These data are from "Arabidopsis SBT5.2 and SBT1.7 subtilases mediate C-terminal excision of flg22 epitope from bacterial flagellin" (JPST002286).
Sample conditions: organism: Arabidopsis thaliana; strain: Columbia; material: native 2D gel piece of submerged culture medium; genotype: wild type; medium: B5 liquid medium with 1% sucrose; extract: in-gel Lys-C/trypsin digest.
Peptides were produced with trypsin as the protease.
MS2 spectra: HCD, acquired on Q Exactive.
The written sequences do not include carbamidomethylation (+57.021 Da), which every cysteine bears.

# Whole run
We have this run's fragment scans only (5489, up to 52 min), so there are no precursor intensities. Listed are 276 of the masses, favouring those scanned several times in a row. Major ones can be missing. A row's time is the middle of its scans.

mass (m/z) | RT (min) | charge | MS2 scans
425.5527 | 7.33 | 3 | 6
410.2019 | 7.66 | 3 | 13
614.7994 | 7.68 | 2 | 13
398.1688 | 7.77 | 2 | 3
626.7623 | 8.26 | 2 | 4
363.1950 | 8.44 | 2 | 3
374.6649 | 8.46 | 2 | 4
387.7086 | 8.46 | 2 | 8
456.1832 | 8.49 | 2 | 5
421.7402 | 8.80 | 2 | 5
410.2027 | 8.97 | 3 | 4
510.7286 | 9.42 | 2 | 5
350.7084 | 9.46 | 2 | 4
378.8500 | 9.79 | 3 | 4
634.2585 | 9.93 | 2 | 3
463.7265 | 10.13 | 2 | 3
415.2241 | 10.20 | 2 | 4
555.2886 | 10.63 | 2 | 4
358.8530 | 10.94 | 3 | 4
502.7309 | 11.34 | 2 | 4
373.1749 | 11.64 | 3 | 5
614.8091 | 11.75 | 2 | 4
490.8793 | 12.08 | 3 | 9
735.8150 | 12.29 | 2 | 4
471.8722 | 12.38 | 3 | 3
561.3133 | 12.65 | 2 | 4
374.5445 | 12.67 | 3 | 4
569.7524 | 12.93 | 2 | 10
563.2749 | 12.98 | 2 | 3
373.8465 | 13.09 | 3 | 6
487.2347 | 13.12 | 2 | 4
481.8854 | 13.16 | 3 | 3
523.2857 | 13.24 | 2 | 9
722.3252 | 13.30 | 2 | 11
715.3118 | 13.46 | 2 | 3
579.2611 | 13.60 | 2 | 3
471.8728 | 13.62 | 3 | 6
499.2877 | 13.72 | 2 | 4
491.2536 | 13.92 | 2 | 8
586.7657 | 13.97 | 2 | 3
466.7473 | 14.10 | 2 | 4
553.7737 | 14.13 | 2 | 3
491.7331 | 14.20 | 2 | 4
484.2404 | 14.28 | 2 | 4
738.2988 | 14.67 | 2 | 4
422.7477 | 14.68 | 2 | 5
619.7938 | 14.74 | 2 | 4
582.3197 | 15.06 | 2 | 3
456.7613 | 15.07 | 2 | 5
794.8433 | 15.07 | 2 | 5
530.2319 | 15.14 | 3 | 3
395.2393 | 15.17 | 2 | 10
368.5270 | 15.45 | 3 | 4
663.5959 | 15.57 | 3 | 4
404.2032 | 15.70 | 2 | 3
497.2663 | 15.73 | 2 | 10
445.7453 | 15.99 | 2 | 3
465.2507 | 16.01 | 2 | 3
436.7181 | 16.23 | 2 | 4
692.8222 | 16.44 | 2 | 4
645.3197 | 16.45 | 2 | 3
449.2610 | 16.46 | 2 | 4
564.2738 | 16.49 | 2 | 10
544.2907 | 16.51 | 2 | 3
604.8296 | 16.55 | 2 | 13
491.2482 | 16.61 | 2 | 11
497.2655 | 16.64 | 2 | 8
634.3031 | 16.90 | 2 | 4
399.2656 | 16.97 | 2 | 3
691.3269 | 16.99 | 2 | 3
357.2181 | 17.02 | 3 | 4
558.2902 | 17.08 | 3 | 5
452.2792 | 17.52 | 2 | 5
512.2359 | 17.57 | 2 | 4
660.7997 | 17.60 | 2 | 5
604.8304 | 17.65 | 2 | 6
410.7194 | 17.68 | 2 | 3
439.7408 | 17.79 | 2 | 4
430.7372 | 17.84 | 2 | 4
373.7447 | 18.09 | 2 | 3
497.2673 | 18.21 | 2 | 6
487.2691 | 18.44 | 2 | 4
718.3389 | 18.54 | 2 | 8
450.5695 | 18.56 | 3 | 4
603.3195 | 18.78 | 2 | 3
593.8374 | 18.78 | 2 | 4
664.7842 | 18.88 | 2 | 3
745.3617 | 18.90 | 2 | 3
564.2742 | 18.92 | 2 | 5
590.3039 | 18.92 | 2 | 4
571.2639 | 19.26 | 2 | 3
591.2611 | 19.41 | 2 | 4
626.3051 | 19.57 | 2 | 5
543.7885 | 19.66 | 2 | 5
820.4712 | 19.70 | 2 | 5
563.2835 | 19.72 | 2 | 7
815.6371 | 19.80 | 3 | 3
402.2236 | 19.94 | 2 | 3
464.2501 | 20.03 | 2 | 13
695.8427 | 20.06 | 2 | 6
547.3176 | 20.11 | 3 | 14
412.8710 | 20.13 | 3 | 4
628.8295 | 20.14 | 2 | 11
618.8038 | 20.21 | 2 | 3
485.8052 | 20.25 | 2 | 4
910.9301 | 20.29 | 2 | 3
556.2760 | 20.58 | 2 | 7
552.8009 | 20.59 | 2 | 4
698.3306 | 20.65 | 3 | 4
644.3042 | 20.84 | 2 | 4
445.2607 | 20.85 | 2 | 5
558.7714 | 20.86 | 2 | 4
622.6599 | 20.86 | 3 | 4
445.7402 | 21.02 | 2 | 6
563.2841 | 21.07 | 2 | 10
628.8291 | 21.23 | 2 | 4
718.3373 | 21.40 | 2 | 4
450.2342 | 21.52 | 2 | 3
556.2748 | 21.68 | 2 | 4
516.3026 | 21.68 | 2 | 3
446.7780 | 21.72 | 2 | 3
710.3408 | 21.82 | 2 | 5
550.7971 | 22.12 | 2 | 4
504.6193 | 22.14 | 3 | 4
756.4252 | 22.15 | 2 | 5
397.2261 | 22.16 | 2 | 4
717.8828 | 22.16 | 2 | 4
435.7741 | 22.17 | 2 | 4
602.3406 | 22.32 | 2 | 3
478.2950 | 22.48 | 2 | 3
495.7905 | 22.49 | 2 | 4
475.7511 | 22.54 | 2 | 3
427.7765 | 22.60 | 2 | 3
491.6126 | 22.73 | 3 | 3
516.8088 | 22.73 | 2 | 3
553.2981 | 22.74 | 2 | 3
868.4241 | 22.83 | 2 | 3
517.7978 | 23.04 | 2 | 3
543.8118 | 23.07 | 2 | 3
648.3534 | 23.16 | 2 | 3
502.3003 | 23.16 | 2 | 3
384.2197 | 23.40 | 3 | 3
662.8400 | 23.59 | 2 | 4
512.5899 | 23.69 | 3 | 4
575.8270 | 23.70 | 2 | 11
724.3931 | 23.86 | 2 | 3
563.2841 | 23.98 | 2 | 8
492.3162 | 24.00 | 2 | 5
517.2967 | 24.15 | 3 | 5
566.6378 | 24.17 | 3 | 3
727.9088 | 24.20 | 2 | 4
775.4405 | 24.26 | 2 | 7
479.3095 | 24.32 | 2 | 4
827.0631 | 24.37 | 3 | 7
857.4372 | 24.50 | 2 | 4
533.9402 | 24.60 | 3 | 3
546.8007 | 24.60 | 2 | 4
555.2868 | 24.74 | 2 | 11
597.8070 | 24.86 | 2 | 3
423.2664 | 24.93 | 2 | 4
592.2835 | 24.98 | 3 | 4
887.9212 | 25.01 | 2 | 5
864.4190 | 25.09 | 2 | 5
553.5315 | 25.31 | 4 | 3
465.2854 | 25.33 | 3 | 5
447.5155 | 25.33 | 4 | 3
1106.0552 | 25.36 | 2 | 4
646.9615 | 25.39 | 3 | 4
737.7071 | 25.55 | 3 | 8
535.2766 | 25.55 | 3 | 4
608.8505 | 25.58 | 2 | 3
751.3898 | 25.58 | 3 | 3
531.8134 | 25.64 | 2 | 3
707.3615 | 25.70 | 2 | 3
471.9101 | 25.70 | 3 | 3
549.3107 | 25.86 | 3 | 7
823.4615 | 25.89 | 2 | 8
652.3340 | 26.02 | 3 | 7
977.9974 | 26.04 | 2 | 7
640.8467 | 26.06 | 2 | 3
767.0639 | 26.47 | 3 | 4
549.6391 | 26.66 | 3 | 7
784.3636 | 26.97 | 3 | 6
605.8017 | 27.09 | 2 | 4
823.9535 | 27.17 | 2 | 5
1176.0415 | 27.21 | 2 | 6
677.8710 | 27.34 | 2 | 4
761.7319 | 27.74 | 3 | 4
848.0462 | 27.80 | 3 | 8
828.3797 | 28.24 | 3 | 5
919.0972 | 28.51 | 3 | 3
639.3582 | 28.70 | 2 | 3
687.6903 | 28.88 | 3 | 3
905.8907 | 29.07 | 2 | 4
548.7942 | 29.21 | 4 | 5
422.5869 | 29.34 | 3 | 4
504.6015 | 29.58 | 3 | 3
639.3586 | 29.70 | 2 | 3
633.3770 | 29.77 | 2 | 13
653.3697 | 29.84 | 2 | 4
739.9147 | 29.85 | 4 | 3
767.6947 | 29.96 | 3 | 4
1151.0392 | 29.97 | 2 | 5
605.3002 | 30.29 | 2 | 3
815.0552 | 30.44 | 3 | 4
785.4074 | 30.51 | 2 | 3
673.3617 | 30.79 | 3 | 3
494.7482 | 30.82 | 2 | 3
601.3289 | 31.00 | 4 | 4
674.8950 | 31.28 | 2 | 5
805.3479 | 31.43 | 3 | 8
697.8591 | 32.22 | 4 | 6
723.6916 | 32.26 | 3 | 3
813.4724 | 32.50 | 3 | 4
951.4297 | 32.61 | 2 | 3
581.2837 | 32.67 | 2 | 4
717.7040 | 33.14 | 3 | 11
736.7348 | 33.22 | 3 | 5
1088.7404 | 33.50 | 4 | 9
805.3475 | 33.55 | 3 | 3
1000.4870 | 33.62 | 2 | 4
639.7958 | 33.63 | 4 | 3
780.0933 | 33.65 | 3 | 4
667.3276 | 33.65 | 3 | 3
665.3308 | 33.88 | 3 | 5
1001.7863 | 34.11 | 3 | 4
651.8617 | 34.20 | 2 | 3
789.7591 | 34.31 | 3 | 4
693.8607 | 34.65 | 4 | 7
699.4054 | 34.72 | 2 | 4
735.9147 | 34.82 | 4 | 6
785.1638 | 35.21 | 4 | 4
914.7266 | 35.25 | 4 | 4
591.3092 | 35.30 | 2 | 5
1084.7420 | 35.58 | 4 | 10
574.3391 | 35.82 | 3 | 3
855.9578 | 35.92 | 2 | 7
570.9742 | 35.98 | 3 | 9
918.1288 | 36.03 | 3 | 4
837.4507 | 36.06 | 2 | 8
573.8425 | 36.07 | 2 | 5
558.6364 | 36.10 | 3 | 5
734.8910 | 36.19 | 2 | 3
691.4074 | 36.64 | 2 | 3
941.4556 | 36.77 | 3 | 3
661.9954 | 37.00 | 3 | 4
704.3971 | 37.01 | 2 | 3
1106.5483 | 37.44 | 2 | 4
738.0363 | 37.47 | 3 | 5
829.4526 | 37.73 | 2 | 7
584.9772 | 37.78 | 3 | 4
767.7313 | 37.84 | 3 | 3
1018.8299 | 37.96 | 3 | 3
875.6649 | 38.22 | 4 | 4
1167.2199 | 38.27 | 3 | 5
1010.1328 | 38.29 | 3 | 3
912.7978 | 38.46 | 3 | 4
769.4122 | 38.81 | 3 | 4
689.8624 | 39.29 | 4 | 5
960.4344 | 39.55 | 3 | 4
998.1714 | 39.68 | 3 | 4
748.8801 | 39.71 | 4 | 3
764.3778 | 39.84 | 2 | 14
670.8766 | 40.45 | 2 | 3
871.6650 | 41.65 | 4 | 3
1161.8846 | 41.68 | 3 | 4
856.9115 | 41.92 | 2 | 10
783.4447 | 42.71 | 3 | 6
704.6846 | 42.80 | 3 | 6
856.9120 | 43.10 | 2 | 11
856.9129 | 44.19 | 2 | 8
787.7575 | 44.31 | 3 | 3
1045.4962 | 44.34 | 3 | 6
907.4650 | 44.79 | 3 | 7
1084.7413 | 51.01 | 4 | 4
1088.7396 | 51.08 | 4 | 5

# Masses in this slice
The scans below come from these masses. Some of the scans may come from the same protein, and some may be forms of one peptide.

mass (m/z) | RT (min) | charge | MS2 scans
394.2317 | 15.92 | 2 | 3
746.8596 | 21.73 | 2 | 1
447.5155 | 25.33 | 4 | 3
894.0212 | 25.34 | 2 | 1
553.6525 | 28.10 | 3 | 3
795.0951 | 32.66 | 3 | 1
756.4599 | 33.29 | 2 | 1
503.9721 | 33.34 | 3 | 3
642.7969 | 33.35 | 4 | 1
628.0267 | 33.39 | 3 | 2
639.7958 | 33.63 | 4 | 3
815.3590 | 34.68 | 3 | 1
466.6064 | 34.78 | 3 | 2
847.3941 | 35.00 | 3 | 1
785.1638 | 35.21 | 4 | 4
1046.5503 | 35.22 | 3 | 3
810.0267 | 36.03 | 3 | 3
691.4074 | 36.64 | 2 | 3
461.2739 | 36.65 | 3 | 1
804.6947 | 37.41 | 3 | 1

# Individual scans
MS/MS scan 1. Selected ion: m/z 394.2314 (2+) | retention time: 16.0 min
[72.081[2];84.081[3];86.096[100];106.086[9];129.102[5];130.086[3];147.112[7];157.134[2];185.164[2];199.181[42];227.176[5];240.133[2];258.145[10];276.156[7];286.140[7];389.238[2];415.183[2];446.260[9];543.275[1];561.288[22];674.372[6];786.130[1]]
Proposed sequence: LIDGLEK
How sure: 99%
Next best: none
Protein: Alkaline-phosphatase-like family protein (At4g29680, Q9SU83, Arabidopsis thaliana)
Ions assigned:
84.081 imm(K-NH3)
86.096 imm(L/I)
129.102 y1-H2O
130.086 y1-NH3
147.112 y1
199.181 a2
227.176 b2
258.145 y2-H2O
276.156 y2
286.140 int(IDG)
389.238 y3
415.183 int(DGLE)
446.260 y4
543.275 y5-H2O
561.288 y5
674.372 y6

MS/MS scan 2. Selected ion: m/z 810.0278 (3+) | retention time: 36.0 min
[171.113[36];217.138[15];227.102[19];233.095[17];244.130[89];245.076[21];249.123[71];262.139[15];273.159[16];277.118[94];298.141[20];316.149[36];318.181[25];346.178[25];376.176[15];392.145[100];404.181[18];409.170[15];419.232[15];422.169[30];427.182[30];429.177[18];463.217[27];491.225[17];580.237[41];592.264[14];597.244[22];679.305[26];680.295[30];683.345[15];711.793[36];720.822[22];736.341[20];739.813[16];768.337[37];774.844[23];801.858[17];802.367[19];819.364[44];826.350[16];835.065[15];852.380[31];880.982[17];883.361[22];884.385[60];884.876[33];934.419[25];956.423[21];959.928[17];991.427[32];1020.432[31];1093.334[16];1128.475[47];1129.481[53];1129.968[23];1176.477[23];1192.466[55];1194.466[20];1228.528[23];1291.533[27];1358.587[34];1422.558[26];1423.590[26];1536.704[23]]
Proposed sequence: GIFEDVTMIMVGDHGM[Oxidation]VGTCDK
How sure: 99%
Next best: none
Protein: Alkaline-phosphatase-like family protein (At4g29680, Q9SU83, Arabidopsis thaliana)
Ions assigned:
171.113 b2
244.130 y2-H2O
262.139 y2
298.141 int(DVT-H2O)
316.149 int(DVT)
318.181 b3
346.178 int(TMI)
392.145 int(FED)
422.169 y3
580.237 y5
679.305 y6
711.793 y13++
768.337 y14++
801.858 b15++
819.364 y8-CH4SO
826.350 y7
852.380 y16-CH4SO++
883.361 y8
884.385 y16++
956.423 y9-CH4SO
991.427 y18++
1020.432 y9
1128.475 y11-CH4SO
1129.481 y20++
1192.466 y11
1291.533 y12
1358.587 y13-CH4SO
1422.558 y13

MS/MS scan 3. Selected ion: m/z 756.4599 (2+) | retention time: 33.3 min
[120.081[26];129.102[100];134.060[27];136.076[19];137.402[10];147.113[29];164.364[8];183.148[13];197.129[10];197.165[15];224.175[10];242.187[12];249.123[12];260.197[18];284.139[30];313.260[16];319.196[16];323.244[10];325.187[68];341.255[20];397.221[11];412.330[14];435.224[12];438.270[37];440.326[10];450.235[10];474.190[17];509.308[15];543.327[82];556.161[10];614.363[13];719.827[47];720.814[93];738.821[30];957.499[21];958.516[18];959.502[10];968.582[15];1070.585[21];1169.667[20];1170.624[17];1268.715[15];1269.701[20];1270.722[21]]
Proposed sequence: KLVVLDDLAPWIK at M+2
How sure: 99%
Next best: none
Protein: Alkaline-phosphatase-like family protein (At4g29680, Q9SU83, Arabidopsis thaliana)
Ions assigned:
129.102 y1-H2O
147.113 y1
224.175 b2-H2O
242.187 b2
260.197 y2
313.260 a3
323.244 b3-H2O
341.255 b3
397.221 int(PWI)
412.330 a4
440.326 b4
543.327 y4
614.363 y5
957.499 y8
1070.585 y9
1169.667 y10
1268.715 y11

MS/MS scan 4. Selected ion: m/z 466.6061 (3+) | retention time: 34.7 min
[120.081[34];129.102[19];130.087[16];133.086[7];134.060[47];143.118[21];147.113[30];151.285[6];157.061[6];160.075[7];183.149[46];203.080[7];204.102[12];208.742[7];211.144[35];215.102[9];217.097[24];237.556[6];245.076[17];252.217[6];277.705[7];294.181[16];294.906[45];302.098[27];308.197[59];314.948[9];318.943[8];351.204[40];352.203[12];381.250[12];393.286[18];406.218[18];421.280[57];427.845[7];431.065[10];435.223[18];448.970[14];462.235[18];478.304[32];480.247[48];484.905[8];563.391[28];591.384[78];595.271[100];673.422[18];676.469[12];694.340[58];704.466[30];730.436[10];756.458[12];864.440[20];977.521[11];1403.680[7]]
Proposed sequence: IPPIIGLVDEGFK
How sure: 98%
Next best: none
Protein: Alkaline-phosphatase-like family protein (At4g29680, Q9SU83, Arabidopsis thaliana)
Ions assigned:
120.081 imm(F)
129.102 y1-H2O
130.087 y1-NH3
147.113 y1
183.149 a2
211.144 b2
215.102 int(VD)
245.076 int(DE)
294.181 y2
302.098 int(DEG)
308.197 b3
351.204 y3
381.250 int(PIIG)
393.286 a4
421.280 b4
462.235 y4-H2O
478.304 int(PPIIG)
480.247 y4
563.391 a6
591.384 b6
595.271 y5
694.340 y6
704.466 b7
864.440 y8
977.521 y9

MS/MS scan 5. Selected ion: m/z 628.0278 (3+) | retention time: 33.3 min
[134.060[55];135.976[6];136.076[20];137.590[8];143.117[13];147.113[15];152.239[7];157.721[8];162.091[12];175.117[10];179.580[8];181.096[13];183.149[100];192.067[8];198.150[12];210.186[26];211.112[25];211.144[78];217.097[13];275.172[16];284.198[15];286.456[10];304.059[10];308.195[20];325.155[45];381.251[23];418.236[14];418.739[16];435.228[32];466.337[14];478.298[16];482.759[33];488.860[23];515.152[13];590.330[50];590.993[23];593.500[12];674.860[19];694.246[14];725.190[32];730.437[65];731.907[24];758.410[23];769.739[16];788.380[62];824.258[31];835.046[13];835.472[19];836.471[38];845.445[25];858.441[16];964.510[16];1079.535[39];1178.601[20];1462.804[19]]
Against scan 4, this peptide measures about 484.27 Da heavier. The peaks in common include that scan's b2, b3 and y1. Moved by the same mass: that scan's y3 to 835.472 (y7 here), y4 to 964.510 (y8 here), y5 to 1079.535 (y9 here), y6 to 1178.601 (y10 here).
Proposed sequence: IPPIIGLVDEGFKVEQK
How sure: 99%
Next best: none
Protein: Alkaline-phosphatase-like family protein (At4g29680, Q9SU83, Arabidopsis thaliana)
Ions assigned:
147.113 y1
183.149 a2
211.144 b2
275.172 y2
284.198 int(IIG)
308.195 b3
381.251 int(PIIG)
418.236 y7++
482.759 y8++
590.330 y16+++
674.860 y12++
835.472 y7
836.471 y15++
964.510 y8
1079.535 y9
1178.601 y10

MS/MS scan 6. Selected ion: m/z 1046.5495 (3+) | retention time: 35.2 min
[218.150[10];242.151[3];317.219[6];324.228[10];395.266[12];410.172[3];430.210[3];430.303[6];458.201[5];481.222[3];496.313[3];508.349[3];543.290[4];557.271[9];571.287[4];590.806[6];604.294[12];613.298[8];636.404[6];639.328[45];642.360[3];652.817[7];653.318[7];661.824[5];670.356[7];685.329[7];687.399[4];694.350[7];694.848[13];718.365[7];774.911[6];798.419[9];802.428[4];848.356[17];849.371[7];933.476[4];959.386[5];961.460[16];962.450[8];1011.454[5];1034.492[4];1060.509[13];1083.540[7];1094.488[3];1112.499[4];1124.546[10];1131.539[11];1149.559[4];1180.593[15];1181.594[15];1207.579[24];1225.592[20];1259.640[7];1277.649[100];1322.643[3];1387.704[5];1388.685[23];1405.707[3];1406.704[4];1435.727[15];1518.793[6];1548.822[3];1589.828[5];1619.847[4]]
Proposed sequence: IPSSWVQYYTPLLAIQPPSGHDAADIVAK
How sure: 90%
Next best: PISSWVQYYTPLLAIQPPSGHDAADIVAK 5%
These differ by one swap of neighbours.
Protein: Alkaline-phosphatase-like family protein (At4g29680, Q9SU83, Arabidopsis thaliana)
Ions assigned for the first candidate:
218.150 y2
242.151 int(IQ)
317.219 y3
324.228 int(PLL)
395.266 int(PLLA)
430.303 y4
458.201 int(PSSW)
508.349 int(PLLAI)
543.290 a5
557.271 int(PSSWV)
571.287 b5
590.806 y12++
636.404 int(PLLAIQ)
639.328 y13++
642.360 a6
670.356 b6
685.329 int(PSSWVQ)
687.399 y7
694.350 y14-H2O++
694.848 y14-NH3++
798.419 b7
802.428 y8
1083.540 y11
1124.546 b9
1180.593 y12
1181.594 y12 13C
1207.579 b10-H2O
1225.592 b10
1259.640 y13-H2O
1277.649 y13
1322.643 b11
1387.704 y14-H2O
1388.685 y14-NH3
1405.707 y14
1406.704 y14 13C
1435.727 b12
1518.793 y15
1548.822 b13
1589.828 y16
1619.847 b14

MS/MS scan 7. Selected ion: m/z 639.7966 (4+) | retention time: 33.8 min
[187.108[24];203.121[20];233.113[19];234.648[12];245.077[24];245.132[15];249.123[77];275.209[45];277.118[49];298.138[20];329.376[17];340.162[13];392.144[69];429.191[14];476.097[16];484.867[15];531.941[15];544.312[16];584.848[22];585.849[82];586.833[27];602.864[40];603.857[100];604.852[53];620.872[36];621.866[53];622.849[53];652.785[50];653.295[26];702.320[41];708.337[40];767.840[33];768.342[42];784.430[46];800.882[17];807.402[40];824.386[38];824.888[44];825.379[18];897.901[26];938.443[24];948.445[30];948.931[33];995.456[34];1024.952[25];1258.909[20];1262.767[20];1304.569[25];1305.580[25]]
Against scan 2, this peptide measures about 128.10 Da heavier. Shifted by that mass, divided by the ion's charge: scan 2's y5 to 708.337 (y6 here), y6 to 807.402 (y7 here), y16++ to 948.445 (y17++ here).
Proposed sequence: GIFEDVTM[Oxidation]IMVGDHGMVGTCDKK
How sure: 98%
Next best: none
Protein: Alkaline-phosphatase-like family protein (At4g29680, Q9SU83, Arabidopsis thaliana)
Ions assigned:
187.108 y3-NH3++
275.209 y2
392.144 int(FED)
652.785 y12++
702.320 y13++
708.337 y6
767.840 y14++
768.342 y14++ 13C
807.402 y7
824.386 y15++
824.888 y15++ 13C
897.901 y16++
938.443 y8
948.445 y17++
995.456 y9
1304.569 y12
1305.580 y12 13C

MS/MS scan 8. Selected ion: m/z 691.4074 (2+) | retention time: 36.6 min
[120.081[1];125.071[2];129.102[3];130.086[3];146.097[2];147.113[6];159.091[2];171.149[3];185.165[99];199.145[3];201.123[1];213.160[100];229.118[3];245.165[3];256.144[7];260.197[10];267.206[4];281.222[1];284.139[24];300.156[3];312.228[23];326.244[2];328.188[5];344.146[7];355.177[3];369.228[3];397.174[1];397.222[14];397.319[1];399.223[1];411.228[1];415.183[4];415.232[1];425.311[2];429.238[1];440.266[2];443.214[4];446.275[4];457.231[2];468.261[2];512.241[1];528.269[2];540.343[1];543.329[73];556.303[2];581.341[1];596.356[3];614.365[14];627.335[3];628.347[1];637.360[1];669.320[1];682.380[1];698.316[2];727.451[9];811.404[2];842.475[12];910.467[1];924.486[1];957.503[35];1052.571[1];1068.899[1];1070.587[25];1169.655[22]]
Proposed sequence: LVVLDDLAPWIK
How sure: 99%
Next best: none
Protein: Alkaline-phosphatase-like family protein (At4g29680, Q9SU83, Arabidopsis thaliana)
Ions assigned:
129.102 y1-H2O
130.086 y1-NH3
147.113 y1
159.091 imm(W)
171.149 int(VV-CO)
185.165 a2
199.145 int(VV)
201.123 int(LD-CO)
213.160 b2
229.118 int(LD)
256.144 int(PW-CO)
260.197 y2
284.139 int(PW)
300.156 int(DLA)
312.228 b3
328.188 int(VLD)
344.146 int(LDD)
355.177 int(APW)
397.222 int(PWI)
397.319 a4
415.183 int(DDLA)
425.311 b4
443.214 int(VLDD)
446.275 y3
457.231 int(LDDL)
468.261 int(LAPW)
540.343 b5
543.329 y4
614.365 y5
637.360 b6-H2O
727.451 y6
842.475 y7
957.503 y8
1052.571 y9-H2O
1070.587 y9
1169.655 y10

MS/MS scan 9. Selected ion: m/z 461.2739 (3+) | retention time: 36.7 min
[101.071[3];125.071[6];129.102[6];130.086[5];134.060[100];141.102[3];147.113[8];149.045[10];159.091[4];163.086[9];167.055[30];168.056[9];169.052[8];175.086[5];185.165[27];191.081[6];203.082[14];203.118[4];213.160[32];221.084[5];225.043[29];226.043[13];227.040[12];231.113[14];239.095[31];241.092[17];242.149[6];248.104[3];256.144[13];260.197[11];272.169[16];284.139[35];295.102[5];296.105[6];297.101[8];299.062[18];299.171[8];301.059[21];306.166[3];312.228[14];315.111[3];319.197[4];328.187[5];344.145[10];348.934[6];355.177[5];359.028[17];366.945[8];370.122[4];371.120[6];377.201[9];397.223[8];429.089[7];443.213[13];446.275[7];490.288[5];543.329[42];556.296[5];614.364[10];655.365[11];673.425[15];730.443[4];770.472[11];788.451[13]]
The same neutral mass as scan 8, at another charge and at about the same time. Shared peaks include scan 8's b2, b3, y1, y2, y3, y4 and y5.
Proposed sequence: LVVLDDLAPWIK
How sure: 99%
Next best: none
Protein: Alkaline-phosphatase-like family protein (At4g29680, Q9SU83, Arabidopsis thaliana)
Ions assigned:
129.102 y1-H2O
130.086 y1-NH3
147.113 y1
159.091 imm(W)
185.165 a2
213.160 b2
260.197 y2
272.169 y4++
299.171 y5-NH3++
312.228 b3
328.187 int(VLD)
344.145 int(LDD)
355.177 int(APW)
397.223 int(PWI)
443.213 int(VLDD)
446.275 y3
543.329 y4
614.364 y5
655.365 b6

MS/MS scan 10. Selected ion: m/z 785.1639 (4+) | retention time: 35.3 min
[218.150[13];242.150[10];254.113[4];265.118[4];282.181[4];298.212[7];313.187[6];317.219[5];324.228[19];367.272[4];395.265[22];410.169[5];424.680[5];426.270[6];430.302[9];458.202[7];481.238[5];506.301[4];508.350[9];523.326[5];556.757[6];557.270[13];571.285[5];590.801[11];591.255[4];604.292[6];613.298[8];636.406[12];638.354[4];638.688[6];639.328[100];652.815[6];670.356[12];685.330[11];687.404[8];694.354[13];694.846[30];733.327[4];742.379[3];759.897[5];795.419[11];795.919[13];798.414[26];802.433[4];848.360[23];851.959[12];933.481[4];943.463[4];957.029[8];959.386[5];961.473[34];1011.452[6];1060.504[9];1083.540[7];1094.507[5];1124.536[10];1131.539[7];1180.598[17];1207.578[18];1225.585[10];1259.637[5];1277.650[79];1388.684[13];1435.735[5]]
Same neutral mass as scan 6, at another charge and at about the same time. Shared peaks include that scan's y4, y7, y8, y11, y12, y12++, y13 and y13++.
Proposed sequence: IPSSWVQYYTPLLAIQPPSGHDAADIVAK
How sure: 99%
Next best: none
Protein: Alkaline-phosphatase-like family protein (At4g29680, Q9SU83, Arabidopsis thaliana)
Ions assigned:
218.150 y2
242.150 int(IQ)
265.118 int(YT)
298.212 int(LLA)
313.187 int(AIQ)
317.219 y3
324.228 int(PLL)
395.265 int(PLLA)
426.270 int(LAIQ)
430.302 y4
458.202 int(PSSW)
508.350 int(PLLAI)
557.270 int(PSSWV)
571.285 b5
590.801 y12++
591.255 int(PPSGHD)
636.406 int(PLLAIQ)
638.354 y19+++
638.688 y19+++ 13C
639.328 y13++
670.356 b6
685.330 int(PSSWVQ)
687.404 y7
694.354 y14-H2O++
694.846 y14-NH3++
759.897 y15++
795.419 y16++
795.919 y16++ 13C
798.414 b7
802.433 y8
851.959 y17++
933.481 a8
943.463 b8-H2O
957.029 y19++
961.473 b8
1083.540 y11
1124.536 b9
1180.598 y12
1207.578 b10-H2O
1225.585 b10
1259.637 y13-H2O
1277.650 y13
1388.684 y14-NH3
1435.735 b12

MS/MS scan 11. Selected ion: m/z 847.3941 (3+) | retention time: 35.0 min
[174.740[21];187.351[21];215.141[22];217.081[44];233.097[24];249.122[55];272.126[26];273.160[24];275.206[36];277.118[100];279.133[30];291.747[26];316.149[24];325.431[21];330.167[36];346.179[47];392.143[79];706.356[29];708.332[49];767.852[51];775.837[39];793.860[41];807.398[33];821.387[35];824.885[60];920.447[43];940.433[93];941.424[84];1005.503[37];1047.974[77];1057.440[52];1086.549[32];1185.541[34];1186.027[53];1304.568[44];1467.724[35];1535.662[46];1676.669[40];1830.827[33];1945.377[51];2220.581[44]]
Relative to scan 7, this peptide measures about 16.00 Da lighter. The peaks in common include that scan's y2, y6, y7, y12 and y14++. Moved by the same mass, divided by the ion's charge: scan 7's y17++ to 940.433.
Proposed sequence: GIFEDVTMIMVGDHGMVGTCDKK
How sure: 90%
Next best: none
Protein: Alkaline-phosphatase-like family protein (At4g29680, Q9SU83, Arabidopsis thaliana)
Ions assigned:
272.126 int(VGD)
275.206 y2
316.149 int(DVT)
346.179 int(TMI)
392.143 int(FED)
708.332 y6
767.852 y14++
807.398 y7
920.447 y8-H2O
940.433 y17++
1185.541 y21++
1304.568 y12

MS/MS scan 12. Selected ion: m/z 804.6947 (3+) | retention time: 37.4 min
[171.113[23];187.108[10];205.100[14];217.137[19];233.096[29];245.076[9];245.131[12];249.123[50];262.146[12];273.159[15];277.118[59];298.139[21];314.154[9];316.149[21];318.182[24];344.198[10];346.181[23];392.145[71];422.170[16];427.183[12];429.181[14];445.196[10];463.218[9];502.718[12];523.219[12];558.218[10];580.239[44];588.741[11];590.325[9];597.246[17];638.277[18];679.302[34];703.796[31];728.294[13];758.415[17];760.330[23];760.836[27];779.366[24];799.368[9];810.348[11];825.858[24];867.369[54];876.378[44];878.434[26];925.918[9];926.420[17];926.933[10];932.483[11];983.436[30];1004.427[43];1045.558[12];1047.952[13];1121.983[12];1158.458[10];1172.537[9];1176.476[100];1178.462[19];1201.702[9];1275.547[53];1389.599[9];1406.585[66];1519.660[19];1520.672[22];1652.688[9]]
Relative to scan 2, the neutral mass is about 16.00 Da lighter. The peaks in common include that scan's b2, b3, y3, y5 and y6. Shifted by that mass: that scan's y7 to 810.348, y8 to 867.369, y9 to 1004.427, y11 to 1176.476, y12 to 1275.547.
Proposed sequence: GIFEDVTMIMVGDHGMVGTCDK
How sure: 99%
Next best: none
Protein: Alkaline-phosphatase-like family protein (At4g29680, Q9SU83, Arabidopsis thaliana)
Ions assigned:
171.113 b2
205.100 int(TM-CO)
217.137 int(MI-CO)
233.096 int(TM)
245.076 int(ED)
245.131 int(MI)
249.123 int(FE-CO)
277.118 int(FE)
298.139 int(DVT-H2O)
316.149 int(DVT)
318.182 b3
344.198 int(IMV)
346.181 int(TMI)
392.145 int(FED)
422.170 y3
445.196 int(EDVT)
502.718 y9++
523.219 y4
580.239 y5
588.741 y11++
638.277 y12++
679.302 y6
703.796 y13++
810.348 y7
825.858 y15++
867.369 y8
876.378 y16++
925.918 y17++
926.420 y17++ 13C
983.436 y18++
1004.427 y9
1047.952 y19++
1158.458 y11-H2O
1176.476 y11
1275.547 y12
1406.585 y13
1519.660 y14
1520.672 y14 13C

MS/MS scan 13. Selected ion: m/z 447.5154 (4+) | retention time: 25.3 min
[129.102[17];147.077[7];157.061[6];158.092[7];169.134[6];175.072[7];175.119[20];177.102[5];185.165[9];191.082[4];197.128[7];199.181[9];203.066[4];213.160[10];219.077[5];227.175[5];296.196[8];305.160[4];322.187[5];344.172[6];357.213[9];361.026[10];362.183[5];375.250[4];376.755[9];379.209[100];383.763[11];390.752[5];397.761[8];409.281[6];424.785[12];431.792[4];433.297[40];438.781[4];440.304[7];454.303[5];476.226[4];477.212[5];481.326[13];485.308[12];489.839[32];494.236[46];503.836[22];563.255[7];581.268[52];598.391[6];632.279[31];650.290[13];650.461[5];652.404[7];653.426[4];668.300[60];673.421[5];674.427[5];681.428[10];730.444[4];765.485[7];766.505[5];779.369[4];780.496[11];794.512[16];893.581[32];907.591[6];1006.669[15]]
Proposed sequence: KLDKPVVLLISSDGFR
How sure: 99%
Next best: none
Protein: Alkaline-phosphatase-like family protein (At4g29680, Q9SU83, Arabidopsis thaliana)
Ions assigned:
147.077 int(SS-CO)
157.061 int(SS-H2O)
158.092 y1-NH3
169.134 int(PV-CO)
175.072 int(SS)
175.119 y1
185.165 int(VL-CO)
197.128 int(PV)
199.181 int(LL-CO)
203.066 int(SD)
213.160 int(VL)
227.175 int(LL)
296.196 int(PVV)
305.160 y2-NH3
322.187 y2
357.213 b3
362.183 y3-NH3
379.209 y3
390.752 b7++
409.281 int(PVVL)
438.781 b8-NH3++
476.226 y4-H2O
477.212 y4-NH3
485.308 b4
494.236 y4
503.836 b9++
563.255 y5-H2O
581.268 y5
650.290 y6-H2O
668.300 y6
681.428 b6
780.496 b7
893.581 b8
1006.669 b9

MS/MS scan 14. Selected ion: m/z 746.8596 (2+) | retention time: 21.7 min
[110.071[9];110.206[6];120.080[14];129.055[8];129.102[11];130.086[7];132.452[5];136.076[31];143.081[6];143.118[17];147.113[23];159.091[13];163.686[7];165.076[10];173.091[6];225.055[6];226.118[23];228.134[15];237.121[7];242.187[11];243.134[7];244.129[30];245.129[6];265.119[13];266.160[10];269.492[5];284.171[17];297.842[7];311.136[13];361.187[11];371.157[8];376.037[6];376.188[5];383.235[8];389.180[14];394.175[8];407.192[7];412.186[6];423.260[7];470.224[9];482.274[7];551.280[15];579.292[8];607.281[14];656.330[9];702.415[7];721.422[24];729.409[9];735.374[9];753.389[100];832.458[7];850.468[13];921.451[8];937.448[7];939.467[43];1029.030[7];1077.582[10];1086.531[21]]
Proposed sequence: AATYFWPGSEVHK
How sure: 90%
Next best: none
Protein: Alkaline-phosphatase-like family protein (At4g29680, Q9SU83, Arabidopsis thaliana)
Ions assigned:
110.071 imm(H)
120.080 imm(F)
129.102 y1-H2O
130.086 y1-NH3
136.076 imm(Y)
143.081 b2
147.113 y1
159.091 imm(W)
173.091 int(AT)
226.118 b3-H2O
237.121 int(TY-CO)
244.129 b3
265.119 int(TY)
266.160 y2-H2O
284.171 y2
311.136 int(YF)
371.157 int(PGSE)
383.235 y3
389.180 b4-H2O
394.175 int(TYF-H2O)
407.192 b4
412.186 int(TYF)
470.224 int(PGSEV)
607.281 int(PGSEVH)
656.330 y6
735.374 y7-H2O
753.389 y7
921.451 y8-H2O
939.467 y8
1086.531 y9

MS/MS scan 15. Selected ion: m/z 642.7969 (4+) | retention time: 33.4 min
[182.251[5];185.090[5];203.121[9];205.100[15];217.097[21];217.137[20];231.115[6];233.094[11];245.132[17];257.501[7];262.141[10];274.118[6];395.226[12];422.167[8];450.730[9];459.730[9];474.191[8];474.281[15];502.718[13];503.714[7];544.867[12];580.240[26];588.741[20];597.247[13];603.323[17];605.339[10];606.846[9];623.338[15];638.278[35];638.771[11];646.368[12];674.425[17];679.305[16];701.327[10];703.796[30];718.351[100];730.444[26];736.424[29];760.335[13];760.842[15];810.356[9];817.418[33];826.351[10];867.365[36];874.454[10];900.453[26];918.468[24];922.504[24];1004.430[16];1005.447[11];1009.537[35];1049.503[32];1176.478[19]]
Compared with scan 12, the neutral mass is about 156.10 Da heavier. The peaks in common include that scan's y7, y8, y9, y9++, y11, y11++, y12++ and y13++. Shifted by that mass: that scan's b3 to 474.281 (b4 here).
Proposed sequence: RGIFEDVTMIMVGDHGMVGTCDK
How sure: 99%
Next best: none
Protein: Alkaline-phosphatase-like family protein (At4g29680, Q9SU83, Arabidopsis thaliana)
Ions assigned:
203.121 int(MV-CO)
205.100 int(TM-CO)
217.137 int(MI-CO)
231.115 int(MV)
233.094 int(TM)
245.132 int(MI)
262.141 y2
422.167 y3
450.730 b8-H2O++
459.730 b8++
474.281 b4
502.718 y9++
580.240 y5
588.741 y11++
603.323 b5
638.278 y12++
679.305 y6
701.327 b6-NH3
703.796 y13++
718.351 b6
760.335 y14++
760.842 y14++ 13C
810.356 y7
817.418 b7
867.365 y8
900.453 b8-H2O
918.468 b8
1004.430 y9
1049.503 b9
1176.478 y11

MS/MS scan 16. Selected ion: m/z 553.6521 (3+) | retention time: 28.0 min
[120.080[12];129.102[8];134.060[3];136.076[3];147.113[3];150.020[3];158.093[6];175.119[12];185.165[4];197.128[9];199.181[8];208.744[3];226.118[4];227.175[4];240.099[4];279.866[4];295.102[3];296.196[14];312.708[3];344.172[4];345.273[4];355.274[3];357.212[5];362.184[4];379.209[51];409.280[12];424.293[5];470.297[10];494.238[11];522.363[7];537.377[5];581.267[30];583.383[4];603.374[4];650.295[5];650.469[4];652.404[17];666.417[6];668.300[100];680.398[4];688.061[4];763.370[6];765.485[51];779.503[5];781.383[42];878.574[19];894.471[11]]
Compared with scan 13, the neutral mass is about 128.10 Da lighter. Shared peaks include that scan's y1, y3, y4, y5 and y6. Moved by the same mass: that scan's b4 to 357.212 (b3 here), b7 to 652.404 (b6 here), b8 to 765.485 (b7 here), b9 to 878.574 (b8 here).
Proposed sequence: LDKPVVLLISSDGFR
How sure: 99%
Next best: none
Protein: Alkaline-phosphatase-like family protein (At4g29680, Q9SU83, Arabidopsis thaliana)
Ions assigned:
120.080 imm(F)
158.093 y1-NH3
175.119 y1
197.128 int(PV)
199.181 int(LL-CO)
227.175 int(LL)
296.196 int(PVV)
357.212 b3
362.184 y3-NH3
379.209 y3
409.280 int(PVVL)
424.293 int(KPVV)
494.238 y4
522.363 int(PVVLL)
581.267 y5
650.295 y6-H2O
652.404 b6
668.300 y6
763.370 y7-H2O
765.485 b7
781.383 y7
878.574 b8
894.471 y8

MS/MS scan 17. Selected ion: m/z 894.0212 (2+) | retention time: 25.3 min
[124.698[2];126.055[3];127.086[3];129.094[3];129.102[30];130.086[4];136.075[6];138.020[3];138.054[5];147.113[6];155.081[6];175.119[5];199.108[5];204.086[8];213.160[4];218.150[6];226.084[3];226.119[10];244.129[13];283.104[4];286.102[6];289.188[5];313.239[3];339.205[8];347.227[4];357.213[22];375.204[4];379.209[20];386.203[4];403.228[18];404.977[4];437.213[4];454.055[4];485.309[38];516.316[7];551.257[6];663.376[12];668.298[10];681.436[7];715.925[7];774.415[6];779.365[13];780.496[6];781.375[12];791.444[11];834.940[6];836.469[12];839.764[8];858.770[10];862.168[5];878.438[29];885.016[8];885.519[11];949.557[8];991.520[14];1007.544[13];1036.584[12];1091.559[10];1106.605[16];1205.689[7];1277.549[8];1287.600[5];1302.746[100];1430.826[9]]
Same neutral mass as scan 13, at another charge and at about the same time. Recurring here: scan 13's b3, b4, b6, b7, y1, y3 and y6.
Proposed sequence: KLDKPVVLLISSDGFR
How sure: 95%
Next best: none
Protein: Alkaline-phosphatase-like family protein (At4g29680, Q9SU83, Arabidopsis thaliana)
Ions assigned:
175.119 y1
213.160 int(VL)
244.129 int(DK)
339.205 b3-H2O
357.213 b3
379.209 y3
485.309 b4
668.298 y6
681.436 b6
715.925 y13++
780.496 b7
781.375 y7
885.016 prec-H2O++
885.519 prec-NH3++
1007.544 y9
1106.605 y10
1205.689 y11
1302.746 y12
1430.826 y13

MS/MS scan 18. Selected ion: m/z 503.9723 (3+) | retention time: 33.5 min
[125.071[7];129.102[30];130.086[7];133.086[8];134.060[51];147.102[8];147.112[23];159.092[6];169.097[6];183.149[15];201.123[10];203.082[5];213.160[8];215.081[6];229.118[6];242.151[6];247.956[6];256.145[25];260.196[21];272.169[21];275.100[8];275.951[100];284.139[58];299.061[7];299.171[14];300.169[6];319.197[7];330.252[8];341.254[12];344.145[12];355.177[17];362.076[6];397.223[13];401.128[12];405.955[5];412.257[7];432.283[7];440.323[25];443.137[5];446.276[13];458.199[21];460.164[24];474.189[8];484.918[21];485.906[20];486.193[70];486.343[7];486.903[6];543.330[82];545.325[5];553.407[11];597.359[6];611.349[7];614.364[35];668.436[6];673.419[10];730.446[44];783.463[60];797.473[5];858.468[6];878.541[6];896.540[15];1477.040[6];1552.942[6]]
Compared with scan 8, this peptide measures about 128.09 Da heavier. The peaks in common include that scan's y1, y2, y3, y4 and y5. Shifted by that mass: that scan's b2 to 341.254 (b3 here), b3 to 440.323 (b4 here), b4 to 553.407 (b5 here), b5 to 668.436 (b6 here).
Proposed sequence: KLVVLDDLAPWIK
How sure: 99%
Next best: none
Protein: Alkaline-phosphatase-like family protein (At4g29680, Q9SU83, Arabidopsis thaliana)
Ions assigned:
129.102 y1-H2O
130.086 y1-NH3
147.112 y1
159.092 imm(W)
260.196 y2
272.169 y4++
299.171 y5-NH3++
341.254 b3
344.145 int(LDD)
355.177 int(APW)
397.223 int(PWI)
440.323 b4
446.276 y3
543.330 y4
553.407 b5
614.364 y5
668.436 b6
783.463 b7
878.541 b8-H2O
896.540 b8

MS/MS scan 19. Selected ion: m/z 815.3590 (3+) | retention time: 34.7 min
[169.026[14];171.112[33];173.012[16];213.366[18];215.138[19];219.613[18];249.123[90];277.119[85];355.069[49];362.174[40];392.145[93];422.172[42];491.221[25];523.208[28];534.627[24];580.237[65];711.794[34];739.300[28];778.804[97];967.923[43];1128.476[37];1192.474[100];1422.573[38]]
Against scan 2, the neutral mass is about 15.99 Da heavier. Recurring here: scan 2's b2, y3, y5, y11, y13 and y13++.
Proposed sequence: GIFEDVTM[Oxidation]IMVGDHGM[Oxidation]VGTCDK
How sure: 85%
Next best: anything else 15%
Protein: Alkaline-phosphatase-like family protein (At4g29680, Q9SU83, Arabidopsis thaliana)
Ions assigned:
171.112 b2
362.174 int(TM[Oxidation]I)
392.145 int(FED)
422.172 y3
523.208 y4
580.237 y5
711.794 y13++
1128.476 y20-H2O++
1192.474 y11
1422.573 y13

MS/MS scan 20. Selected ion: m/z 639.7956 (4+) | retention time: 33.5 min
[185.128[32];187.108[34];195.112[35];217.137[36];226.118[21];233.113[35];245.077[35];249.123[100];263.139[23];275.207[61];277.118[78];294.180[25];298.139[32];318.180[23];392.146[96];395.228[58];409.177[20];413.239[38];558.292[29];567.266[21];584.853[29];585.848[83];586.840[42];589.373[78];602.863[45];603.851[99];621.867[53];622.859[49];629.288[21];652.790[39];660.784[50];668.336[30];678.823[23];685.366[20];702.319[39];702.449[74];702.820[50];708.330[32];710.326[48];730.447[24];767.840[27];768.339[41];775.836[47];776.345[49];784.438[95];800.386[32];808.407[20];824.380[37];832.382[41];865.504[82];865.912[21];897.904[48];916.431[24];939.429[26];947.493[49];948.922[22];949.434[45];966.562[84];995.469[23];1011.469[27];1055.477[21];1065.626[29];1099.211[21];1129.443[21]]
Proposed sequence: GIFEDVTMIM[Oxidation]VGDHGMVGTCDKK
How sure: 35%
Next best: GIFEDVTM[Oxidation]IMVGDHGMVGTCDKK 30%; GIFEDVTMIMVGDHGM[Oxidation]VGTCDKK 20%
Localization is not certain.
Protein: Alkaline-phosphatase-like family protein (At4g29680, Q9SU83, Arabidopsis thaliana)
Ions assigned for the first candidate:
187.108 y3-NH3++
275.207 y2
318.180 b3
652.790 y12++
702.319 y13++
702.820 y13++ 13C
708.330 y6
775.836 y14++
776.345 y14++ 13C
800.386 y15-CH4SO++
832.382 y15++
897.904 y16++
939.429 y17-H2O++
995.469 y9
1055.477 y19++

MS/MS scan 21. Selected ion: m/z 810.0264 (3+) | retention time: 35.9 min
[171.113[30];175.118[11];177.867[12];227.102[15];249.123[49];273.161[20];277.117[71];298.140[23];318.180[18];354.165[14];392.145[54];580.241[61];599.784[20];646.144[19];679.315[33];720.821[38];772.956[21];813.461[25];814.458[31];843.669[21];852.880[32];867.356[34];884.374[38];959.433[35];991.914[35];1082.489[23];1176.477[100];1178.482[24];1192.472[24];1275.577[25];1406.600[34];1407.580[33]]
The same precursor as scan 2 and at about the same time. A modification may sit on another residue here, which would move the fragments between the two sites. The peaks in common include scan 2's b2, b3, y5, y6 and y16++.
Proposed sequence: GIFEDVTM[Oxidation]IMVGDHGMVGTCDK
How sure: 65%
Next best: GIFEDVTMIM[Oxidation]VGDHGMVGTCDK 20%
Localization is not certain.
Protein: Alkaline-phosphatase-like family protein (At4g29680, Q9SU83, Arabidopsis thaliana)
Ions assigned for the first candidate:
171.113 b2
318.180 b3
392.145 int(FED)
580.241 y5
679.315 y6
867.356 y8
884.374 y16++
1176.477 y11
1406.600 y13

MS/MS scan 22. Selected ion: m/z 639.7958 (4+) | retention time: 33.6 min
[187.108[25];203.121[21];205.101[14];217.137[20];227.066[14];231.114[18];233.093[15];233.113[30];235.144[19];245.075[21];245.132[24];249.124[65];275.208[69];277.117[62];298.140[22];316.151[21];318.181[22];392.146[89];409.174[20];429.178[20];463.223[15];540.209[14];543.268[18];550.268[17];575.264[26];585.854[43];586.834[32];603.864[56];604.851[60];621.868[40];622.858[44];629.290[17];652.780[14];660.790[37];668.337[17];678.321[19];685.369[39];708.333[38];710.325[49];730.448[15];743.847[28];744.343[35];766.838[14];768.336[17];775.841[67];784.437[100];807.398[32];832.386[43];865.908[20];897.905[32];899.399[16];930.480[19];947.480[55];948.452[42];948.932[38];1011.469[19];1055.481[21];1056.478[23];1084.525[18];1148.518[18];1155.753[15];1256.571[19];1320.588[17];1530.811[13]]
The same precursor as scan 7 and at about the same time. A modification may sit on another residue here, which would move the fragments between the two sites. Recurring here: that scan's y2, y6, y7 and y16++.
Proposed sequence: GIFEDVTMIMVGDHGM[Oxidation]VGTCDKK
How sure: 99%
Next best: none
Protein: Alkaline-phosphatase-like family protein (At4g29680, Q9SU83, Arabidopsis thaliana)
Ions assigned:
187.108 y3-NH3++
275.208 y2
298.140 int(DVT-H2O)
316.151 int(DVT)
318.181 b3
392.146 int(FED)
550.268 y4
660.790 y12++
678.321 y13-CH4SO++
708.333 y6
710.325 y13++
743.847 y14-CH4SO++
744.343 b7-H2O
766.838 y14-H2O++
775.841 y14++
807.398 y7
832.386 y15++
865.908 y16-CH4SO++
897.905 y16++
1011.469 y9
1055.481 y19++
1084.525 y10-CH4SO
1148.518 y10
1256.571 y12-CH4SO
1320.588 y12

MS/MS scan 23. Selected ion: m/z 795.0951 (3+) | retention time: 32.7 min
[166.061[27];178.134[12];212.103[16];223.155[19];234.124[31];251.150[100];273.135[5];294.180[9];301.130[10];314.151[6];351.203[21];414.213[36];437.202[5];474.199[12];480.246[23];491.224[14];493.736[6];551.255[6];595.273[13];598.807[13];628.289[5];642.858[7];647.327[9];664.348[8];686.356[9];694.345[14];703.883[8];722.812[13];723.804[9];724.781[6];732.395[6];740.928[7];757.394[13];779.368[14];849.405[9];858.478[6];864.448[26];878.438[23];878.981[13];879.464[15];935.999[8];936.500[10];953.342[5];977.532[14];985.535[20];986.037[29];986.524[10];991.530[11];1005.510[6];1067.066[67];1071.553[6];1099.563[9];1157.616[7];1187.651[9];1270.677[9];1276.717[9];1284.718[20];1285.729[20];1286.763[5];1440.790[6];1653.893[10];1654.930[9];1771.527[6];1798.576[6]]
Relative to scan 4, this peptide measures about 985.47 Da heavier. Recurring here: scan 4's y2, y3, y4, y5, y6, y8 and y9.
Proposed sequence: LHYVDSDRIPPIIGLVDEGFK
How sure: 99%
Next best: none
Protein: Alkaline-phosphatase-like family protein (At4g29680, Q9SU83, Arabidopsis thaliana)
Ions assigned:
223.155 a2
251.150 b2
273.135 int(HY-CO)
294.180 y2
301.130 int(HY)
351.203 y3
414.213 b3
480.246 y4
493.736 b8++
595.273 y5
598.807 b10++
642.858 y12++
647.327 b11++
694.345 y6
703.883 b12++
757.394 y20+++
864.448 y8
935.999 y17++
936.500 y17++ 13C
977.532 y9
985.535 y18++
986.037 y18++ 13C
1067.066 y19++
1071.553 a9
1099.563 b9
1284.718 y12
1285.729 y12 13C

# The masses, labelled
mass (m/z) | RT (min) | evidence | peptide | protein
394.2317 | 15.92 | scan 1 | LIDGLEK | Alkaline-phosphatase-like family protein (Q9SU83)
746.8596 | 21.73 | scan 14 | AATYFWPGSEVHK | Alkaline-phosphatase-like family protein (Q9SU83)
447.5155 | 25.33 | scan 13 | KLDKPVVLLISSDGFR | Alkaline-phosphatase-like family protein (Q9SU83)
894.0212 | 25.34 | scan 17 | KLDKPVVLLISSDGFR | Alkaline-phosphatase-like family protein (Q9SU83)
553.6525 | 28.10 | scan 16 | LDKPVVLLISSDGFR | Alkaline-phosphatase-like family protein (Q9SU83)
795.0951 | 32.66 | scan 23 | LHYVDSDRIPPIIGLVDEGFK | Alkaline-phosphatase-like family protein (Q9SU83)
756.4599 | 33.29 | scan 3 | KLVVLDDLAPWIK at M+2 | Alkaline-phosphatase-like family protein (Q9SU83)
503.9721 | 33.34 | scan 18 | KLVVLDDLAPWIK | Alkaline-phosphatase-like family protein (Q9SU83)
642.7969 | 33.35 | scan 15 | RGIFEDVTMIMVGDHGMVGTCDK | Alkaline-phosphatase-like family protein (Q9SU83)
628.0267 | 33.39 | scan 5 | IPPIIGLVDEGFKVEQK | Alkaline-phosphatase-like family protein (Q9SU83)
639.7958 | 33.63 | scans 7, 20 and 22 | GIFEDVTMIMVGDHGM[Oxidation]VGTCDKK | Alkaline-phosphatase-like family protein (Q9SU83)
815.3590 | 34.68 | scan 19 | GIFEDVTM[Oxidation]IMVGDHGM[Oxidation]VGTCDK | Alkaline-phosphatase-like family protein (Q9SU83)
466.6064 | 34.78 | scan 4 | IPPIIGLVDEGFK | Alkaline-phosphatase-like family protein (Q9SU83)
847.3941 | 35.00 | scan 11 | GIFEDVTMIMVGDHGMVGTCDKK | Alkaline-phosphatase-like family protein (Q9SU83)
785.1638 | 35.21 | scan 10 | IPSSWVQYYTPLLAIQPPSGHDAADIVAK | Alkaline-phosphatase-like family protein (Q9SU83)
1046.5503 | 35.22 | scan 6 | IPSSWVQYYTPLLAIQPPSGHDAADIVAK | Alkaline-phosphatase-like family protein (Q9SU83)
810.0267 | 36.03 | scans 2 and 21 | GIFEDVTMIMVGDHGM[Oxidation]VGTCDK | Alkaline-phosphatase-like family protein (Q9SU83)
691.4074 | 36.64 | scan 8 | LVVLDDLAPWIK | Alkaline-phosphatase-like family protein (Q9SU83)
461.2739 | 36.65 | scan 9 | LVVLDDLAPWIK | Alkaline-phosphatase-like family protein (Q9SU83)
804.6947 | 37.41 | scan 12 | GIFEDVTMIMVGDHGMVGTCDK | Alkaline-phosphatase-like family protein (Q9SU83)

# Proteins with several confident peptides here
- Scans 1, 2, 3, 4, 5, 6, 7, 8, 9, 10, 11, 12, 13, 14, 15, 16, 17, 18, 19, 20, 21, 22 and 23: 13 peptides of Alkaline-phosphatase-like family protein (At4g29680, Q9SU83, Arabidopsis thaliana). These scans cover residues 103-118, 210-222, 298-369 and 397-421 of its 496 residues.